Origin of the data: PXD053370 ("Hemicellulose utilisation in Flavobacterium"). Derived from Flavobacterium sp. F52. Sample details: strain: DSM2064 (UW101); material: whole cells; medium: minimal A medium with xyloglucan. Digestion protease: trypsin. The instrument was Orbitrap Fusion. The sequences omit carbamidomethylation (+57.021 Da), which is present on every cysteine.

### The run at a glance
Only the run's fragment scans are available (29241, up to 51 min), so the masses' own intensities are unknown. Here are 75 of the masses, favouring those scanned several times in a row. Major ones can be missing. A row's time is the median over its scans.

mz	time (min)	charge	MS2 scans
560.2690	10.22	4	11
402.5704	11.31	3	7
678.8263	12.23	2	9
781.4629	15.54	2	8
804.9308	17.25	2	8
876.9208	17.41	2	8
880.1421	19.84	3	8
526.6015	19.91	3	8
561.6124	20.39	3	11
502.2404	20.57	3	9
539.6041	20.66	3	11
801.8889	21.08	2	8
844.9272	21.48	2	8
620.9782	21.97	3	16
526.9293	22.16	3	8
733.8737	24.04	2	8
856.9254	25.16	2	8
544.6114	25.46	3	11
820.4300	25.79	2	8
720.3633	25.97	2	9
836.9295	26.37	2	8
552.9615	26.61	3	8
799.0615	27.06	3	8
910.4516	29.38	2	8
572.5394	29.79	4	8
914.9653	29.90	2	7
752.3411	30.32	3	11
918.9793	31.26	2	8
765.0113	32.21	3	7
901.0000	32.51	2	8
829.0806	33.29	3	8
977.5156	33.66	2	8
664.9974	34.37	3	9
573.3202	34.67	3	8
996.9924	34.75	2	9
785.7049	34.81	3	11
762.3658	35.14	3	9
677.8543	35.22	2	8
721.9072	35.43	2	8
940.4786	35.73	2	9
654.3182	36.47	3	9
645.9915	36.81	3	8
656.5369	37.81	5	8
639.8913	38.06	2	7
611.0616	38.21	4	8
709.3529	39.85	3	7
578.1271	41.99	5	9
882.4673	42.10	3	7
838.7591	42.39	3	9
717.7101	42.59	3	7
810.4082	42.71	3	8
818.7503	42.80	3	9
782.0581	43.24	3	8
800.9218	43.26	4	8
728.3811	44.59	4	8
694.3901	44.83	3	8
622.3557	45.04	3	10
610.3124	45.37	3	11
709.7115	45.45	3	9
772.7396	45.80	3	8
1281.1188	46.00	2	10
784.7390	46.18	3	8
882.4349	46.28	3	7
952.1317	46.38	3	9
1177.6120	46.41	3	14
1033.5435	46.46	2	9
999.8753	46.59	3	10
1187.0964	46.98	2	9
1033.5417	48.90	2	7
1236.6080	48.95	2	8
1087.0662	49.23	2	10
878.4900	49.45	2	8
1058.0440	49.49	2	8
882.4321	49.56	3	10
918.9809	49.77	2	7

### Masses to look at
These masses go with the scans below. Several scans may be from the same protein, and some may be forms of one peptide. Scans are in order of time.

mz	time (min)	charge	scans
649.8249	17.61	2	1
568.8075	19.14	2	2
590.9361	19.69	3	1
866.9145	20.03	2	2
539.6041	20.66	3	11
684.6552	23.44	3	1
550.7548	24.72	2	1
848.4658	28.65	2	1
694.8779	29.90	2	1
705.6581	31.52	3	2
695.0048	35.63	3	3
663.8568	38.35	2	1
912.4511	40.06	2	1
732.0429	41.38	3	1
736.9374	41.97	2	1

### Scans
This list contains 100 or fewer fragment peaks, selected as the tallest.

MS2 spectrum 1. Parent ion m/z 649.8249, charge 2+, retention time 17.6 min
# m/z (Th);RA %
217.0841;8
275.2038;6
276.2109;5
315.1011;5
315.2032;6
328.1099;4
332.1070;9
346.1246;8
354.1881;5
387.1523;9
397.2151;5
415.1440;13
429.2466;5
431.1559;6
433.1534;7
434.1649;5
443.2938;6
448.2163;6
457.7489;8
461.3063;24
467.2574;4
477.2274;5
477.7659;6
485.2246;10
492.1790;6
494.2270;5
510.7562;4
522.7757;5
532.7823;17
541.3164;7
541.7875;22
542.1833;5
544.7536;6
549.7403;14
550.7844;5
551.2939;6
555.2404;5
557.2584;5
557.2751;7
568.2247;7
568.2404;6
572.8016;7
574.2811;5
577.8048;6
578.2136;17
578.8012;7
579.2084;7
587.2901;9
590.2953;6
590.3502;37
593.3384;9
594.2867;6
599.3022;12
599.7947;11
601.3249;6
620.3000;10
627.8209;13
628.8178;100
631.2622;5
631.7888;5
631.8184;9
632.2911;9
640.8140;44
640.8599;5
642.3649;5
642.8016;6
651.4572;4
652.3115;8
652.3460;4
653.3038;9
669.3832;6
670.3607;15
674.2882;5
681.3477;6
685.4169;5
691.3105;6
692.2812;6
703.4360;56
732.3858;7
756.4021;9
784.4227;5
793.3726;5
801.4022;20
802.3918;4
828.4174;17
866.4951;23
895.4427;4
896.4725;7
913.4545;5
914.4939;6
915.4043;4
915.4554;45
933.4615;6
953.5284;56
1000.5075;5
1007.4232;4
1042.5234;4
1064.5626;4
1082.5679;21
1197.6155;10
Match: TDESYLESVKK, 99%
Explained peaks: 217.0841 is b2 | 275.2038 is y2 | 315.2032 is int(SVK) | 328.1099 is b3-18 | 332.1070 is int(DES) | 346.1246 is b3 | 415.1440 is b4-18 | 433.1534 is b4 | 443.2938 is y4-18 | 461.3063 is y4 | 532.7823 is y9-18^2+ | 541.7875 is y9^2+ | 578.2136 is b5-18 | 590.2953 is y10-18^2+ | 590.3502 is y5 | 599.3022 is y10^2+ | 640.8140 is parent-18^2+ | 685.4169 is y6-18 | 703.4360 is y6 | 866.4951 is y7 | 953.5284 is y8 | 1064.5626 is y9-18 | 1082.5679 is y9 | 1197.6155 is y10

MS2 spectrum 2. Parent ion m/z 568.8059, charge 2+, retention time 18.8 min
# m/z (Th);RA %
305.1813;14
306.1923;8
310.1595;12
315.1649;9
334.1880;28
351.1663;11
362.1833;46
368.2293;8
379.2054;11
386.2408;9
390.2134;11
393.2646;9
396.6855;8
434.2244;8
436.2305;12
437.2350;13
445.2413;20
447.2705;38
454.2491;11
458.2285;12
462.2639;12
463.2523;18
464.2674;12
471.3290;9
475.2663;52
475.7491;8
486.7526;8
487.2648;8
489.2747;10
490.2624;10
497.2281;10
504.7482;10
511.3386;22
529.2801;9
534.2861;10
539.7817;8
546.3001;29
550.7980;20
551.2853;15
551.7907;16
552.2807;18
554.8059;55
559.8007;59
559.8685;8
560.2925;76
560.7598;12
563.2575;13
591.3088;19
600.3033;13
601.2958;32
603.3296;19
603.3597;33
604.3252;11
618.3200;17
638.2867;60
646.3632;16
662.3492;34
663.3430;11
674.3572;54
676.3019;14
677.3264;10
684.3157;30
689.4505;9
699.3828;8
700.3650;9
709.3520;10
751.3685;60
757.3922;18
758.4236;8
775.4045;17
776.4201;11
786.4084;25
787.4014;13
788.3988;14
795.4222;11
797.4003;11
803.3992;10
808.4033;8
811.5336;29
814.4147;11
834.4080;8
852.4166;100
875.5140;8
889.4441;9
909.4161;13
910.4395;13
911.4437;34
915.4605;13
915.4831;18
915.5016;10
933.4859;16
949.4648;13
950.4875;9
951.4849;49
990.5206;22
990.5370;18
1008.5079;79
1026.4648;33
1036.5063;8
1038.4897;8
Match: KGVTLSDNFR, 50%; else KGVTISDNFR, 50%
Explained peaks (best match): 368.2293 is b4-18 | 386.2408 is b4 | 436.2305 is y3 | 559.8007 is parent-18^2+ | 560.2925 is parent-17^2+ | 638.2867 is y5 | 751.3685 is y6 | 834.4080 is y7-18 | 852.4166 is y7 | 951.4849 is y8 | 1008.5079 is y9

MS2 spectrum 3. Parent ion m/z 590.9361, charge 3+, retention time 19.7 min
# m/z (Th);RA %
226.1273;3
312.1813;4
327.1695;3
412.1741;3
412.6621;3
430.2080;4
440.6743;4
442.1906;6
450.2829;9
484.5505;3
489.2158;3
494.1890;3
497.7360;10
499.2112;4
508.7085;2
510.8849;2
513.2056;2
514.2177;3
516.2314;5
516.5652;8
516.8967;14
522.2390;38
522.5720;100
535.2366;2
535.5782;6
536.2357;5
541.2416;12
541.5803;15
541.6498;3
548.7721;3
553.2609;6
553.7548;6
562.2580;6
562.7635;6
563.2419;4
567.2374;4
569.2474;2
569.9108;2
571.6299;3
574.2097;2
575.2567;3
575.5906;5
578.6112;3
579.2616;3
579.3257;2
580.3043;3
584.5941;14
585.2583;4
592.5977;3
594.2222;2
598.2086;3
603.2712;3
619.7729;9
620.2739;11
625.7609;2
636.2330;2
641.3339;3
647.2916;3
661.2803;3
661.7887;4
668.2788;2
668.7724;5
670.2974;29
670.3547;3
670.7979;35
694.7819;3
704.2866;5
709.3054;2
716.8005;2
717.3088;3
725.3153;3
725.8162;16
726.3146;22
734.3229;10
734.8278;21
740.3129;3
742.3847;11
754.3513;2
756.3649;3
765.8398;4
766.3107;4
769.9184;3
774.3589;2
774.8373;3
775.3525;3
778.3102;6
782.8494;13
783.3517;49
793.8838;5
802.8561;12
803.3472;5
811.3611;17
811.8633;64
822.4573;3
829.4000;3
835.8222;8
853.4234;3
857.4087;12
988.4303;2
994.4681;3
Match: no confident match
Seems to contain ions of: FGPQTDEHDYEFKR (3+, m/z 590.27): 430.2080 is b4 | 450.2829 is y3 | 579.3257 is y4 | 742.3847 is y5 | 994.4681 is y7

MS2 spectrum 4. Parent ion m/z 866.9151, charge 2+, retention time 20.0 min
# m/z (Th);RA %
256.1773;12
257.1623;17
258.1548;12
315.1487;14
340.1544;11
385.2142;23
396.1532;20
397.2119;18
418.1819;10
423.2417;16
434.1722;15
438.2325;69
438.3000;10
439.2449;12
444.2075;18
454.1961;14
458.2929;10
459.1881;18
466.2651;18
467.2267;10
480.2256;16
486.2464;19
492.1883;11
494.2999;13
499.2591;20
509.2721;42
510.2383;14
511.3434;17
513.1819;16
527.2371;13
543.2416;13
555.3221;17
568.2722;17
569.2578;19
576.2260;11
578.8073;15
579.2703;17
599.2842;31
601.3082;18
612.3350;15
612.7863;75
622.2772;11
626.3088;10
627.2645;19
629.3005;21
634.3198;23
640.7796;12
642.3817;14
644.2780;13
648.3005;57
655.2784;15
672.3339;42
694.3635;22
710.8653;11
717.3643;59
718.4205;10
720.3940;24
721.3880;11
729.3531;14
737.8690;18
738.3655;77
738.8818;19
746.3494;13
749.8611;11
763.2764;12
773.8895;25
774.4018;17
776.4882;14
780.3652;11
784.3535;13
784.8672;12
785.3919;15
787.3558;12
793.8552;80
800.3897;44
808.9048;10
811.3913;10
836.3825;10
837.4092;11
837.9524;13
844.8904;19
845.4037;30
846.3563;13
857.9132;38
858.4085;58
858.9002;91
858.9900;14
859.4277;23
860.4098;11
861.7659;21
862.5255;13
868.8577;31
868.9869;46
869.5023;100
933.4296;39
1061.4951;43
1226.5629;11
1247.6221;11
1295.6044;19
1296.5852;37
Match: RVENFATDQYAYQK, 99%
Explained peaks: 256.1773 is b2 | 385.2142 is b3 | 438.2325 is y3 | 467.2267 is b8^2+ | 499.2591 is b4 | 509.2721 is y4 | 612.7863 is b10^2+ | 629.3005 is b5-17 | 648.3005 is b11^2+ | 672.3339 is y5 | 717.3643 is b6 | 780.3652 is y13-17^2+ | 784.8672 is b13-18^2+ | 793.8552 is b13^2+ | 800.3897 is y6 | 857.9132 is parent-18^2+ | 858.4085 is parent-17^2+ | 933.4296 is b8 | 1061.4951 is b9 | 1295.6044 is b11

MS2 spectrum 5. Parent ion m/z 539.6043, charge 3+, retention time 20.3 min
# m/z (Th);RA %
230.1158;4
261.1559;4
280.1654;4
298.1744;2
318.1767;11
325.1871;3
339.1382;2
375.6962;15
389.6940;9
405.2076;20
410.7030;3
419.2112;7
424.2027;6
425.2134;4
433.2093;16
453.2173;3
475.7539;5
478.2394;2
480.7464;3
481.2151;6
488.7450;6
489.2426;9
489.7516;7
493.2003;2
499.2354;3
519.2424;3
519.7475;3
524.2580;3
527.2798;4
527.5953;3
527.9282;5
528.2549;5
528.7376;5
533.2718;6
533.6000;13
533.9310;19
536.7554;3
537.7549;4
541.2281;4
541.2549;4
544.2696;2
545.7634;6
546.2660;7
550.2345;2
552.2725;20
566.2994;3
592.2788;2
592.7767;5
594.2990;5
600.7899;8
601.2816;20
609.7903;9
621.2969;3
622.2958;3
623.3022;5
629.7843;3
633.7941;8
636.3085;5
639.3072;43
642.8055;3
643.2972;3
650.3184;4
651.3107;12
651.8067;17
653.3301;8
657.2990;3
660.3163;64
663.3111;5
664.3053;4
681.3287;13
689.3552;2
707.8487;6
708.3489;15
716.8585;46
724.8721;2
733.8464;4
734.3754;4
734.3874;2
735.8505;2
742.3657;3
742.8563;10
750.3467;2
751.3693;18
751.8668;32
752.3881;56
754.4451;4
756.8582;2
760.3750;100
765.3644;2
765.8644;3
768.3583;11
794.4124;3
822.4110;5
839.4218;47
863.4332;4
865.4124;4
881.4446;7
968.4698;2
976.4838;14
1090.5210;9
Match: unassigned

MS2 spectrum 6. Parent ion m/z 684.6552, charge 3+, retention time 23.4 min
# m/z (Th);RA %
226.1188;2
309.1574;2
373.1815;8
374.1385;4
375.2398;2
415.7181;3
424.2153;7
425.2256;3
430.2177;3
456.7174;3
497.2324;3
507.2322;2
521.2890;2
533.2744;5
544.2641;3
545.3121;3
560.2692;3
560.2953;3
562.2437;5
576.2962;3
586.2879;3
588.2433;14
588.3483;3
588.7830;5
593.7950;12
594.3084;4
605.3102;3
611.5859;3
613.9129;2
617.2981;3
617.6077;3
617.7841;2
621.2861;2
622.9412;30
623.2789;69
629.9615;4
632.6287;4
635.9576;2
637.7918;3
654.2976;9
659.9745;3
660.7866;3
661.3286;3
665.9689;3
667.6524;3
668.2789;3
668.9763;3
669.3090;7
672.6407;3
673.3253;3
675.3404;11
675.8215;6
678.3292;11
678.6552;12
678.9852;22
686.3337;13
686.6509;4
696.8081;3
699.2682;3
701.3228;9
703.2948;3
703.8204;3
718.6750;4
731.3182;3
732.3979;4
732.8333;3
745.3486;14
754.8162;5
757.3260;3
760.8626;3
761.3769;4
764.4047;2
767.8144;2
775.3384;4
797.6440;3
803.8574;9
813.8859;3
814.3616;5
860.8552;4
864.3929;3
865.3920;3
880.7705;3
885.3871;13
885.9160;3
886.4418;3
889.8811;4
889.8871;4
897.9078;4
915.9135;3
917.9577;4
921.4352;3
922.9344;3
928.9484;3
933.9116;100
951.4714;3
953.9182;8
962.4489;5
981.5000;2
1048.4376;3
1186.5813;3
Match: GKPYVDTDKDGMPDAWEK, 90%
Explained peaks: 373.1815 is y6^2+ | 533.2744 is y4 | 545.3121 is b5 | 560.2692 is b10^2+ | 588.7830 is b11^2+ | 622.9412 is y16^3+ | 654.2976 is b12^2+ | 678.6552 is parent-18^3+ | 678.9852 is parent-17^3+ | 696.8081 is y12^2+ | 745.3486 is y6 | 761.3769 is b7 | 803.8574 is y14^2+ | 885.3871 is y15^2+ | 933.9116 is y16^2+ | 1048.4376 is y9

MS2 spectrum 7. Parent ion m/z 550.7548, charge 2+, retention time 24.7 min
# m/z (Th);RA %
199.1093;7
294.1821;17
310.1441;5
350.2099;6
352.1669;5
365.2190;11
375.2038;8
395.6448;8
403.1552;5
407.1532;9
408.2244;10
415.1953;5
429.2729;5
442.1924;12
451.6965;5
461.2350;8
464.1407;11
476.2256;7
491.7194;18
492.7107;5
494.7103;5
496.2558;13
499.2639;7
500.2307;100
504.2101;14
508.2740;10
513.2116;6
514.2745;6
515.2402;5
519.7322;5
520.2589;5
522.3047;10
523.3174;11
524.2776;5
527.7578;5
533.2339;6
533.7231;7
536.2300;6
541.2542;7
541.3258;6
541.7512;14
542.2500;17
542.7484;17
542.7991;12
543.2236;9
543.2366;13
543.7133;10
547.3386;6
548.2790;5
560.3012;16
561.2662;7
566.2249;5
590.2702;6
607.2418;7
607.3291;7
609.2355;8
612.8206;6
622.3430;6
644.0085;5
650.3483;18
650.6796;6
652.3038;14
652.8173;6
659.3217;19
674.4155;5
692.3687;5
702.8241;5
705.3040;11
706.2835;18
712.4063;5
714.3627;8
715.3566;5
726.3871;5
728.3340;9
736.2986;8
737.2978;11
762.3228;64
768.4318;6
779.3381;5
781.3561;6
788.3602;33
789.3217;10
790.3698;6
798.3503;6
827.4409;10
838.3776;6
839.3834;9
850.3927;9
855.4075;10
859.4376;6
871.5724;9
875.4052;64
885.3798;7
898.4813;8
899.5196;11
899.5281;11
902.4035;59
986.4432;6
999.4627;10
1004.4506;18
Match: TPNEYMAFK, 99%
Explained peaks: 199.1093 is b2 | 294.1821 is y2 | 365.2190 is y3 | 407.1532 is int(NEY) | 442.1924 is b4 | 491.7194 is y8-17^2+ | 496.2558 is y4 | 500.2307 is y8^2+ | 504.2101 is int(PNEY) | 541.7512 is parent-18^2+ | 542.2500 is parent-17^2+ | 542.7484 is parent-17^2+ 13C | 659.3217 is y5 | 706.2835 is int(PNEYMA) | 736.2986 is b6 | 788.3602 is y6 | 789.3217 is b7-18 | 885.3798 is y7-17 | 902.4035 is y7 | 999.4627 is y8

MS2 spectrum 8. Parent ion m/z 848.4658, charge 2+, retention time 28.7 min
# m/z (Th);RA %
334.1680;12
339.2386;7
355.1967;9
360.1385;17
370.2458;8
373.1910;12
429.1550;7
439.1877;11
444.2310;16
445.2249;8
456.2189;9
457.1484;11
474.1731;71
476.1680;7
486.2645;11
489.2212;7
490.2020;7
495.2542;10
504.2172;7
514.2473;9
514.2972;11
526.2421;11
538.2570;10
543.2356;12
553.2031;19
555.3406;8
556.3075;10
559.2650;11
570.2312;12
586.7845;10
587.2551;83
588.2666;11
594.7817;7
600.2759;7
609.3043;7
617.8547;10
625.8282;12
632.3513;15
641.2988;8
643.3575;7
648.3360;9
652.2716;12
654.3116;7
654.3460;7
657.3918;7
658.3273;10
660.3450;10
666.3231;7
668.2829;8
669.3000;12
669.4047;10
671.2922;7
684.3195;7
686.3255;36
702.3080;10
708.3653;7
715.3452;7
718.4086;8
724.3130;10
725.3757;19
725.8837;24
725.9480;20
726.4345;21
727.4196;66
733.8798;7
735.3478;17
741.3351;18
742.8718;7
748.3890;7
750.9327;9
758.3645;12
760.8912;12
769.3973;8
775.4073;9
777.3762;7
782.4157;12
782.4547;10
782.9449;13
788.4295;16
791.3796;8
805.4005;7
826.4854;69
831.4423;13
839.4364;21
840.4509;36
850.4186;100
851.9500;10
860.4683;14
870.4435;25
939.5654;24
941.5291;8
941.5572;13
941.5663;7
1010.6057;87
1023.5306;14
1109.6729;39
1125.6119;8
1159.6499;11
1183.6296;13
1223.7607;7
Match: MNNNIVAIVGRPNVGK, 99%
Explained peaks: 456.2189 is int(NNNI) | 457.1484 is b4-17 | 474.1731 is b4 | 514.2972 is y5 | 555.3406 is y11^2+ | 559.2650 is a5 | 570.2312 is b5-17 | 587.2551 is b5 | 658.3273 is a6 | 669.3000 is b6-17 | 686.3255 is b6 | 727.4196 is y7 | 775.4073 is b15^2+ | 782.9449 is y15^2+ | 826.4854 is y8 | 870.4435 is b8 | 939.5654 is y9 | 1010.6057 is y10 | 1109.6729 is y11

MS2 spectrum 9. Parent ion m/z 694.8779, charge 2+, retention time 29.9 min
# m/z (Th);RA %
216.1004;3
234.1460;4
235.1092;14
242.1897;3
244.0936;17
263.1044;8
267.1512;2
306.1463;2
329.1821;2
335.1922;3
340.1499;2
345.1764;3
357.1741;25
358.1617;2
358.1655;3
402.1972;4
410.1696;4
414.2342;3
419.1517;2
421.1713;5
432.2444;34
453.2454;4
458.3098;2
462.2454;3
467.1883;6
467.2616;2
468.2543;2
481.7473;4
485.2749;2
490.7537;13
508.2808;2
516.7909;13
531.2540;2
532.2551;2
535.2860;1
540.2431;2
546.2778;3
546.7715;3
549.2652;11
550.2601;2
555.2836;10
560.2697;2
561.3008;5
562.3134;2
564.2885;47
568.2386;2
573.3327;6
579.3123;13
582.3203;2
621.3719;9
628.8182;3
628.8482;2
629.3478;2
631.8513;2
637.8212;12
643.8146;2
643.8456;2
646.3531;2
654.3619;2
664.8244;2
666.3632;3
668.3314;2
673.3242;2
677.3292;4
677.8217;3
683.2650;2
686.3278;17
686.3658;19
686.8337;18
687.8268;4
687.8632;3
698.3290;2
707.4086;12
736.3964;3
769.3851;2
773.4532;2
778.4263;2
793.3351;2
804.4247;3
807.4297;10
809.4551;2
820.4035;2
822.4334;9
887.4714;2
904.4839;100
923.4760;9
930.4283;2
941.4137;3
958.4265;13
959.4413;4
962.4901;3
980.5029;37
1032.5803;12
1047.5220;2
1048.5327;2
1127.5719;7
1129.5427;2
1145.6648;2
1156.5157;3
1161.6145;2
Match: NELKPADYLLGR, 99%
Explained peaks: 216.1004 is a2 | 244.0936 is b2 | 329.1821 is a3 | 340.1499 is b3-17 | 357.1741 is b3 | 458.3098 is y4 | 467.2616 is b4-18 | 468.2543 is b4-17 | 485.2749 is b4 | 508.2808 is y9-17^2+ | 516.7909 is y9^2+ | 560.2697 is int(PADYL) | 573.3327 is y10^2+ | 579.3123 is b10^2+ | 582.3203 is b5 | 621.3719 is y5 | 628.8482 is y11-18^2+ | 629.3478 is y11-17^2+ | 686.3658 is parent-17^2+ | 736.3964 is y6 | 807.4297 is y7 | 887.4714 is y8-17 | 904.4839 is y8 | 1032.5803 is y9 | 1145.6648 is y10

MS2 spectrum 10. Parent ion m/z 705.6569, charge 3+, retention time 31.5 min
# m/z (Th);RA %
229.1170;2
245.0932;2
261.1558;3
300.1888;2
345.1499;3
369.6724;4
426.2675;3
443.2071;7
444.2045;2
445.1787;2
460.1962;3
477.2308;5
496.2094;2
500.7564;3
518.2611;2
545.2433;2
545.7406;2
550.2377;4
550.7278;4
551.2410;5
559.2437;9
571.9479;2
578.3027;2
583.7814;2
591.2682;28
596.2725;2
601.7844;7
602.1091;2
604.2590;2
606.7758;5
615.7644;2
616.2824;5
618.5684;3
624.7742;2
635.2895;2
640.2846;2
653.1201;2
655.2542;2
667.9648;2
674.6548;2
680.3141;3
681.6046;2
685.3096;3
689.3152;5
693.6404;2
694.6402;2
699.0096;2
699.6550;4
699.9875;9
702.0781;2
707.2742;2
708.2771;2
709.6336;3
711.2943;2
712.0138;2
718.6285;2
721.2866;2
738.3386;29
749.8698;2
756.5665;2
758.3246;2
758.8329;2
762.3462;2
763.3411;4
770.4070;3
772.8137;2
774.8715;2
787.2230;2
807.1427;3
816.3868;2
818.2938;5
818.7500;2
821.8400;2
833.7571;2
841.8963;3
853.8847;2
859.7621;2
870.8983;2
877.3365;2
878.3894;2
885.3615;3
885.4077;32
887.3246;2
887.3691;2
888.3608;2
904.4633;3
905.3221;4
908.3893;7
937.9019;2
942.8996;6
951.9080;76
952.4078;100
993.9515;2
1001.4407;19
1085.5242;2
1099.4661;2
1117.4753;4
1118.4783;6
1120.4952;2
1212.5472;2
Match: IVSYEHEGDSIFFNTDNK, 99%
Explained peaks: 261.1558 is y2 | 300.1888 is b3 | 369.6724 is y6^2+ | 443.2071 is y7^2+ | 460.1962 is y4-17 | 477.2308 is y4 | 550.2377 is b10-18^2+ | 559.2437 is b10^2+ | 591.2682 is y5 | 606.7758 is b11-18^2+ | 667.9648 is y17^3+ | 680.3141 is b12-18^2+ | 689.3152 is b12^2+ | 699.6550 is parent-18^3+ | 699.9875 is parent-17^3+ | 738.3386 is y6 | 762.3462 is y13^2+ | 885.4077 is y7 | 908.3893 is y15^2+ | 942.8996 is y16-18^2+ | 951.9080 is y16^2+ | 952.4078 is y16^2+ 13C | 1001.4407 is y17^2+ | 1085.5242 is y9 | 1099.4661 is b10-18 | 1117.4753 is b10 | 1118.4783 is b10 13C | 1212.5472 is b11-18

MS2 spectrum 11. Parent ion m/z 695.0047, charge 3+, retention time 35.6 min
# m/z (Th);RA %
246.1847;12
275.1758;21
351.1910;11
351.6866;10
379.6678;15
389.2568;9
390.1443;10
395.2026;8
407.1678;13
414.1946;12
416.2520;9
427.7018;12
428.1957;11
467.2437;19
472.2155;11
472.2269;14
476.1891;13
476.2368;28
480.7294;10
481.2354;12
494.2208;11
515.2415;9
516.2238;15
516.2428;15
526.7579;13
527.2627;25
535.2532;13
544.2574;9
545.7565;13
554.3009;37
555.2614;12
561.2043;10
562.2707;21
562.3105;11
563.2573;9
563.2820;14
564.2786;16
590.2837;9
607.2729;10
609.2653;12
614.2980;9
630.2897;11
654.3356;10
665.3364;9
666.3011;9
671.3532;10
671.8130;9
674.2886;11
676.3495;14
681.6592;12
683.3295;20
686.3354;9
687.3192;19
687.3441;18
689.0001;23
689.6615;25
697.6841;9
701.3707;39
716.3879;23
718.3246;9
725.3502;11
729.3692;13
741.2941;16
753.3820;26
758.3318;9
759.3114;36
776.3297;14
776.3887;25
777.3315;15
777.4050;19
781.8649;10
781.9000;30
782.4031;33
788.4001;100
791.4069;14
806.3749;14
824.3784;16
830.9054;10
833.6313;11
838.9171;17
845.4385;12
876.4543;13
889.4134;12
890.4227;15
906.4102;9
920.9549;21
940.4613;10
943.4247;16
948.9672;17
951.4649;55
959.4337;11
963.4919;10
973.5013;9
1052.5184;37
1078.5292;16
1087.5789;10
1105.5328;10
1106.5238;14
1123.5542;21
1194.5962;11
Match: WGYNGPTIAATYSFGNHVK, 99%
Explained peaks: 246.1847 is y2 | 351.1910 is y6^2+ | 407.1678 is b3 | 476.2368 is y8^2+ | 526.7579 is y9^2+ | 554.3009 is y5 | 561.2043 is b5-17 | 562.2707 is y10^2+ | 654.3356 is y12^2+ | 689.0001 is parent-18^3+ | 701.3707 is y6 | 753.3820 is y14^2+ | 758.3318 is b7-18 | 759.3114 is b7-17 | 776.3297 is b7 | 781.9000 is y15^2+ | 782.4031 is y15^2+ 13C | 788.4001 is y7 | 838.9171 is y16^2+ | 889.4134 is b8 | 940.4613 is y18-17^2+ | 943.4247 is b9-17 | 948.9672 is y18^2+ | 951.4649 is y8 | 1052.5184 is y9 | 1105.5328 is y10-18 | 1106.5238 is y10-17 | 1123.5542 is y10 | 1194.5962 is y11

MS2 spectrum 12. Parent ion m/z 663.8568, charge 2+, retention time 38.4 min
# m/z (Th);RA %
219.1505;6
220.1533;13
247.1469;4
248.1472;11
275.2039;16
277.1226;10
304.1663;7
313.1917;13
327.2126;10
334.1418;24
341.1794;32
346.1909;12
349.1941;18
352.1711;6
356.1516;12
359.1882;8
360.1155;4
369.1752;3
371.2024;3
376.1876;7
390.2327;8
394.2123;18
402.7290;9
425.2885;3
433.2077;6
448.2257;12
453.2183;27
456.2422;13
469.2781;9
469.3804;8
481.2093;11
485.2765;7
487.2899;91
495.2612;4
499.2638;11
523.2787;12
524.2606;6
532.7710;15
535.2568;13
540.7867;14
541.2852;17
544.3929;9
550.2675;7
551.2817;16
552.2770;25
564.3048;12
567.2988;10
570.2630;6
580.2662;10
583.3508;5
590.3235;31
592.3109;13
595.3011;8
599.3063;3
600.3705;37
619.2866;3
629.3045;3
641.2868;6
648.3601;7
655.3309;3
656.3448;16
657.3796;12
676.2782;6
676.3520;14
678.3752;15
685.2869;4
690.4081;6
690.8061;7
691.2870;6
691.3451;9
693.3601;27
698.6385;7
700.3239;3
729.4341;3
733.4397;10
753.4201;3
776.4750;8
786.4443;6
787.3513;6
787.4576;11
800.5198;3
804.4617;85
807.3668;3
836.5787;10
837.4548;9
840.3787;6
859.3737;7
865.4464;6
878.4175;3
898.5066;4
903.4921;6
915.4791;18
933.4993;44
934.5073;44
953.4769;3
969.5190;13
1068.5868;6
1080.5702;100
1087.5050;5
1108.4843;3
Match: FVFEGFLPDKK, 99%
Explained peaks: 219.1505 is a2 | 247.1469 is b2 | 275.2039 is y2 | 334.1418 is int(FEG) | 341.1794 is int(PDK) | 376.1876 is int(VFE) | 390.2327 is y3 | 394.2123 is b3 | 402.7290 is y7^2+ | 433.2077 is int(VFEG) | 469.2781 is y4-18 | 481.2093 is int(FEGF) | 487.2899 is y4 | 540.7867 is y9^2+ | 541.2852 is y9^2+ 13C | 552.2770 is a5 | 580.2662 is b5 | 583.3508 is y5-17 | 590.3235 is y10^2+ | 600.3705 is y5 | 729.4341 is y6-18 | 786.4443 is y7-18 | 804.4617 is y7 | 915.4791 is y8-18 | 933.4993 is y8 | 934.5073 is y8 13C | 1080.5702 is y9

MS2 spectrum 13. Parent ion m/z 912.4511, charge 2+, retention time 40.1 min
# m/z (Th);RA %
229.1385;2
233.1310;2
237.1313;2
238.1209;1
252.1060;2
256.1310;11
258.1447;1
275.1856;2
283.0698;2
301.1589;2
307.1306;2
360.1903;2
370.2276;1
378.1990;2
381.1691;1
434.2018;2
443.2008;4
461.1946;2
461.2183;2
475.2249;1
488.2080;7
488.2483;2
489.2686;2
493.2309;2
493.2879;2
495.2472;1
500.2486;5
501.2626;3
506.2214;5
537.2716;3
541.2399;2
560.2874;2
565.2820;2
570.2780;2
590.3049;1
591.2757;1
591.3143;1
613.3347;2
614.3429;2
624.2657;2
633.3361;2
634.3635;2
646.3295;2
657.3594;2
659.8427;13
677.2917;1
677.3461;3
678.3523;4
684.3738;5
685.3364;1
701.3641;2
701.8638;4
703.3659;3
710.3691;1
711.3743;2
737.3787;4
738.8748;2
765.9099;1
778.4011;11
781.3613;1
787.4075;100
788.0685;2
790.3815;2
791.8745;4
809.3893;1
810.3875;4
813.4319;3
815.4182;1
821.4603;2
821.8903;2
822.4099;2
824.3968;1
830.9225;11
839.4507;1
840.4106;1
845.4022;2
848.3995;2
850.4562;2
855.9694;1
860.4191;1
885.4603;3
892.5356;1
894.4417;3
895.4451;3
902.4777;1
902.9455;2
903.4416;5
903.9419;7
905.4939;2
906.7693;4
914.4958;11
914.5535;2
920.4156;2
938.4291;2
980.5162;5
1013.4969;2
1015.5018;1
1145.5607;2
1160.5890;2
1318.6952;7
Match: YSPGTPEIEIFTENVK, 99%
Explained peaks: 488.2080 is b5-18 | 489.2686 is y4 | 506.2214 is b5 | 590.3049 is y5 | 659.8427 is y11^2+ | 701.3641 is y12-18^2+ | 701.8638 is y12-17^2+ | 710.3691 is y12^2+ | 737.3787 is y6 | 738.8748 is y13^2+ | 778.4011 is y14-18^2+ | 787.4075 is y14^2+ | 822.4099 is y15-17^2+ | 830.9225 is y15^2+ | 845.4022 is b8 | 850.4562 is y7 | 903.4416 is parent-18^2+ | 903.9419 is parent-17^2+ | 1318.6952 is y11

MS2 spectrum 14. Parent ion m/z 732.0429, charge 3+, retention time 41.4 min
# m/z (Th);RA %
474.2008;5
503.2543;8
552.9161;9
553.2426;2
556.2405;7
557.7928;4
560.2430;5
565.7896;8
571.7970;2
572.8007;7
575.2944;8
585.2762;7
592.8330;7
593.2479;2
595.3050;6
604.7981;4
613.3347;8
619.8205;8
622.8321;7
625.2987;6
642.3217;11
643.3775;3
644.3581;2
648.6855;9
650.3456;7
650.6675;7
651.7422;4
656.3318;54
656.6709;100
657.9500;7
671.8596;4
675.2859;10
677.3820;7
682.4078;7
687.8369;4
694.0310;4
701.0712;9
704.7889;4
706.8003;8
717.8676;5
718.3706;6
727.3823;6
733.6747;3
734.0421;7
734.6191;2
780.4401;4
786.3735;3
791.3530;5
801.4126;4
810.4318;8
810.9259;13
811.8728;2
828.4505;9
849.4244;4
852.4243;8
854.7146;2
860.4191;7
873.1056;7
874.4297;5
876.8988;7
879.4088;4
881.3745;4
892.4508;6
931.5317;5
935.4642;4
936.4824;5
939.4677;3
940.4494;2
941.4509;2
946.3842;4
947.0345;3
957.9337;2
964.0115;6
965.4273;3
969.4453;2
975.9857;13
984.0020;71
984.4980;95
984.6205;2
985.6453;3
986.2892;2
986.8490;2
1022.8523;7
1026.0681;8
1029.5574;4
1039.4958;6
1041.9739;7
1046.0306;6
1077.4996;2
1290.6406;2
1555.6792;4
Match: NIPSYPDKNLISQMIFEGK, 90%
Explained peaks: 571.7970 is b10^2+ | 619.8205 is b11-17^2+ | 671.8596 is b12^2+ | 694.0310 is y18^3+ | 727.3823 is b13-17^2+ | 801.4126 is b14^2+ | 810.4318 is y14^2+ | 849.4244 is b15-17^2+ | 852.4243 is y7 | 935.4642 is y16^2+ | 939.4677 is y8 | 984.0020 is y17^2+ | 984.4980 is y17^2+ 13C

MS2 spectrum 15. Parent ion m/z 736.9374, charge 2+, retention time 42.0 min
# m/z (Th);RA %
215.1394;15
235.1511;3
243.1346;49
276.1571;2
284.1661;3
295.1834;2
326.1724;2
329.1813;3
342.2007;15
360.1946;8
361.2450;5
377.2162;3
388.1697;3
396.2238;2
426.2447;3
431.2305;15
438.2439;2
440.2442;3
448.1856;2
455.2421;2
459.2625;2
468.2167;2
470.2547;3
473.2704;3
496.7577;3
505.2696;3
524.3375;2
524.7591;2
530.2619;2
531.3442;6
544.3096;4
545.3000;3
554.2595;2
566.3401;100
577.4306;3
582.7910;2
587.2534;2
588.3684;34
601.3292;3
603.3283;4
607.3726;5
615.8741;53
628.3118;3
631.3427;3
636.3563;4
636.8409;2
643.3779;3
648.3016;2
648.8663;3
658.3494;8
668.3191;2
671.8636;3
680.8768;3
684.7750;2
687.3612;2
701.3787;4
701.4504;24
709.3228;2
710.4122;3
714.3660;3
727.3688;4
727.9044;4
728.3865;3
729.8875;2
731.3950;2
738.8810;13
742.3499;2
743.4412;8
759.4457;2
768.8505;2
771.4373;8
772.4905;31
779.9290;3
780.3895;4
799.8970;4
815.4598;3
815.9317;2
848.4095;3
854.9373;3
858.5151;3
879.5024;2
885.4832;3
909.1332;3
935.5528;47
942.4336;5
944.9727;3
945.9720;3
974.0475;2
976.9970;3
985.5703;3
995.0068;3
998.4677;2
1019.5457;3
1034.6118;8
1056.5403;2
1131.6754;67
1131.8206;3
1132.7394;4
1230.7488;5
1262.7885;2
Match: IEVPVYAIGGITLK, 99%
Explained peaks: 215.1394 is a2 | 243.1346 is b2 | 326.1724 is int(EVP) | 329.1813 is int(GGIT) | 342.2007 is b3 | 361.2450 is y3 | 431.2305 is int(PVYA) | 531.3442 is y5 | 544.3096 is int(PVYAI) | 566.3401 is y11^2+ | 588.3684 is y6 | 601.3292 is int(PVYAIG) | 607.3726 is y12-17^2+ | 615.8741 is y12^2+ | 701.3787 is b6 | 701.4504 is y7 | 772.4905 is y8 | 935.5528 is y9 | 1034.6118 is y10 | 1131.6754 is y11 | 1230.7488 is y12

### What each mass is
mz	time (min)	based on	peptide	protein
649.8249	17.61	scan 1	TDESYLESVKK	-
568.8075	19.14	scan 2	KGVTLSDNFR (I or L uncertain)	Glucose-1-phosphate adenylyltransferase (A0A444VZ66)
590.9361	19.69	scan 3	unknown	-
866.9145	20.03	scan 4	RVENFATDQYAYQK	Alpha-glucosidase (A0A444VZ18)
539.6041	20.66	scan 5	unknown	-
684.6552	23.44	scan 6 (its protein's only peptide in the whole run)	GKPYVDTDKDGMPDAWEK	Putative pectin or pectate lyase (A0A444VZ38) (rests on one peptide)
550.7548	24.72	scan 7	TPNEYMAFK	-
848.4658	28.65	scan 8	MNNNIVAIVGRPNVGK	-
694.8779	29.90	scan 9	NELKPADYLLGR	-
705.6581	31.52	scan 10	IVSYEHEGDSIFFNTDNK	Alpha-glucosidase (A0A444VZ18)
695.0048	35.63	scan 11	WGYNGPTIAATYSFGNHVK	-
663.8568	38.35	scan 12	FVFEGFLPDKK	rsmI
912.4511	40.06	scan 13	YSPGTPEIEIFTENVK	-
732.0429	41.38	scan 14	NIPSYPDKNLISQMIFEGK	-
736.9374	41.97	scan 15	IEVPVYAIGGITLK	-

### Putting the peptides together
- Scans 4 and 10: 2 peptides of Alpha-glucosidase (NU08_2370, A0A444VZ18, Flavobacterium anhuiense). These scans cover residues 18-35 and 162-175 of its 799 residues.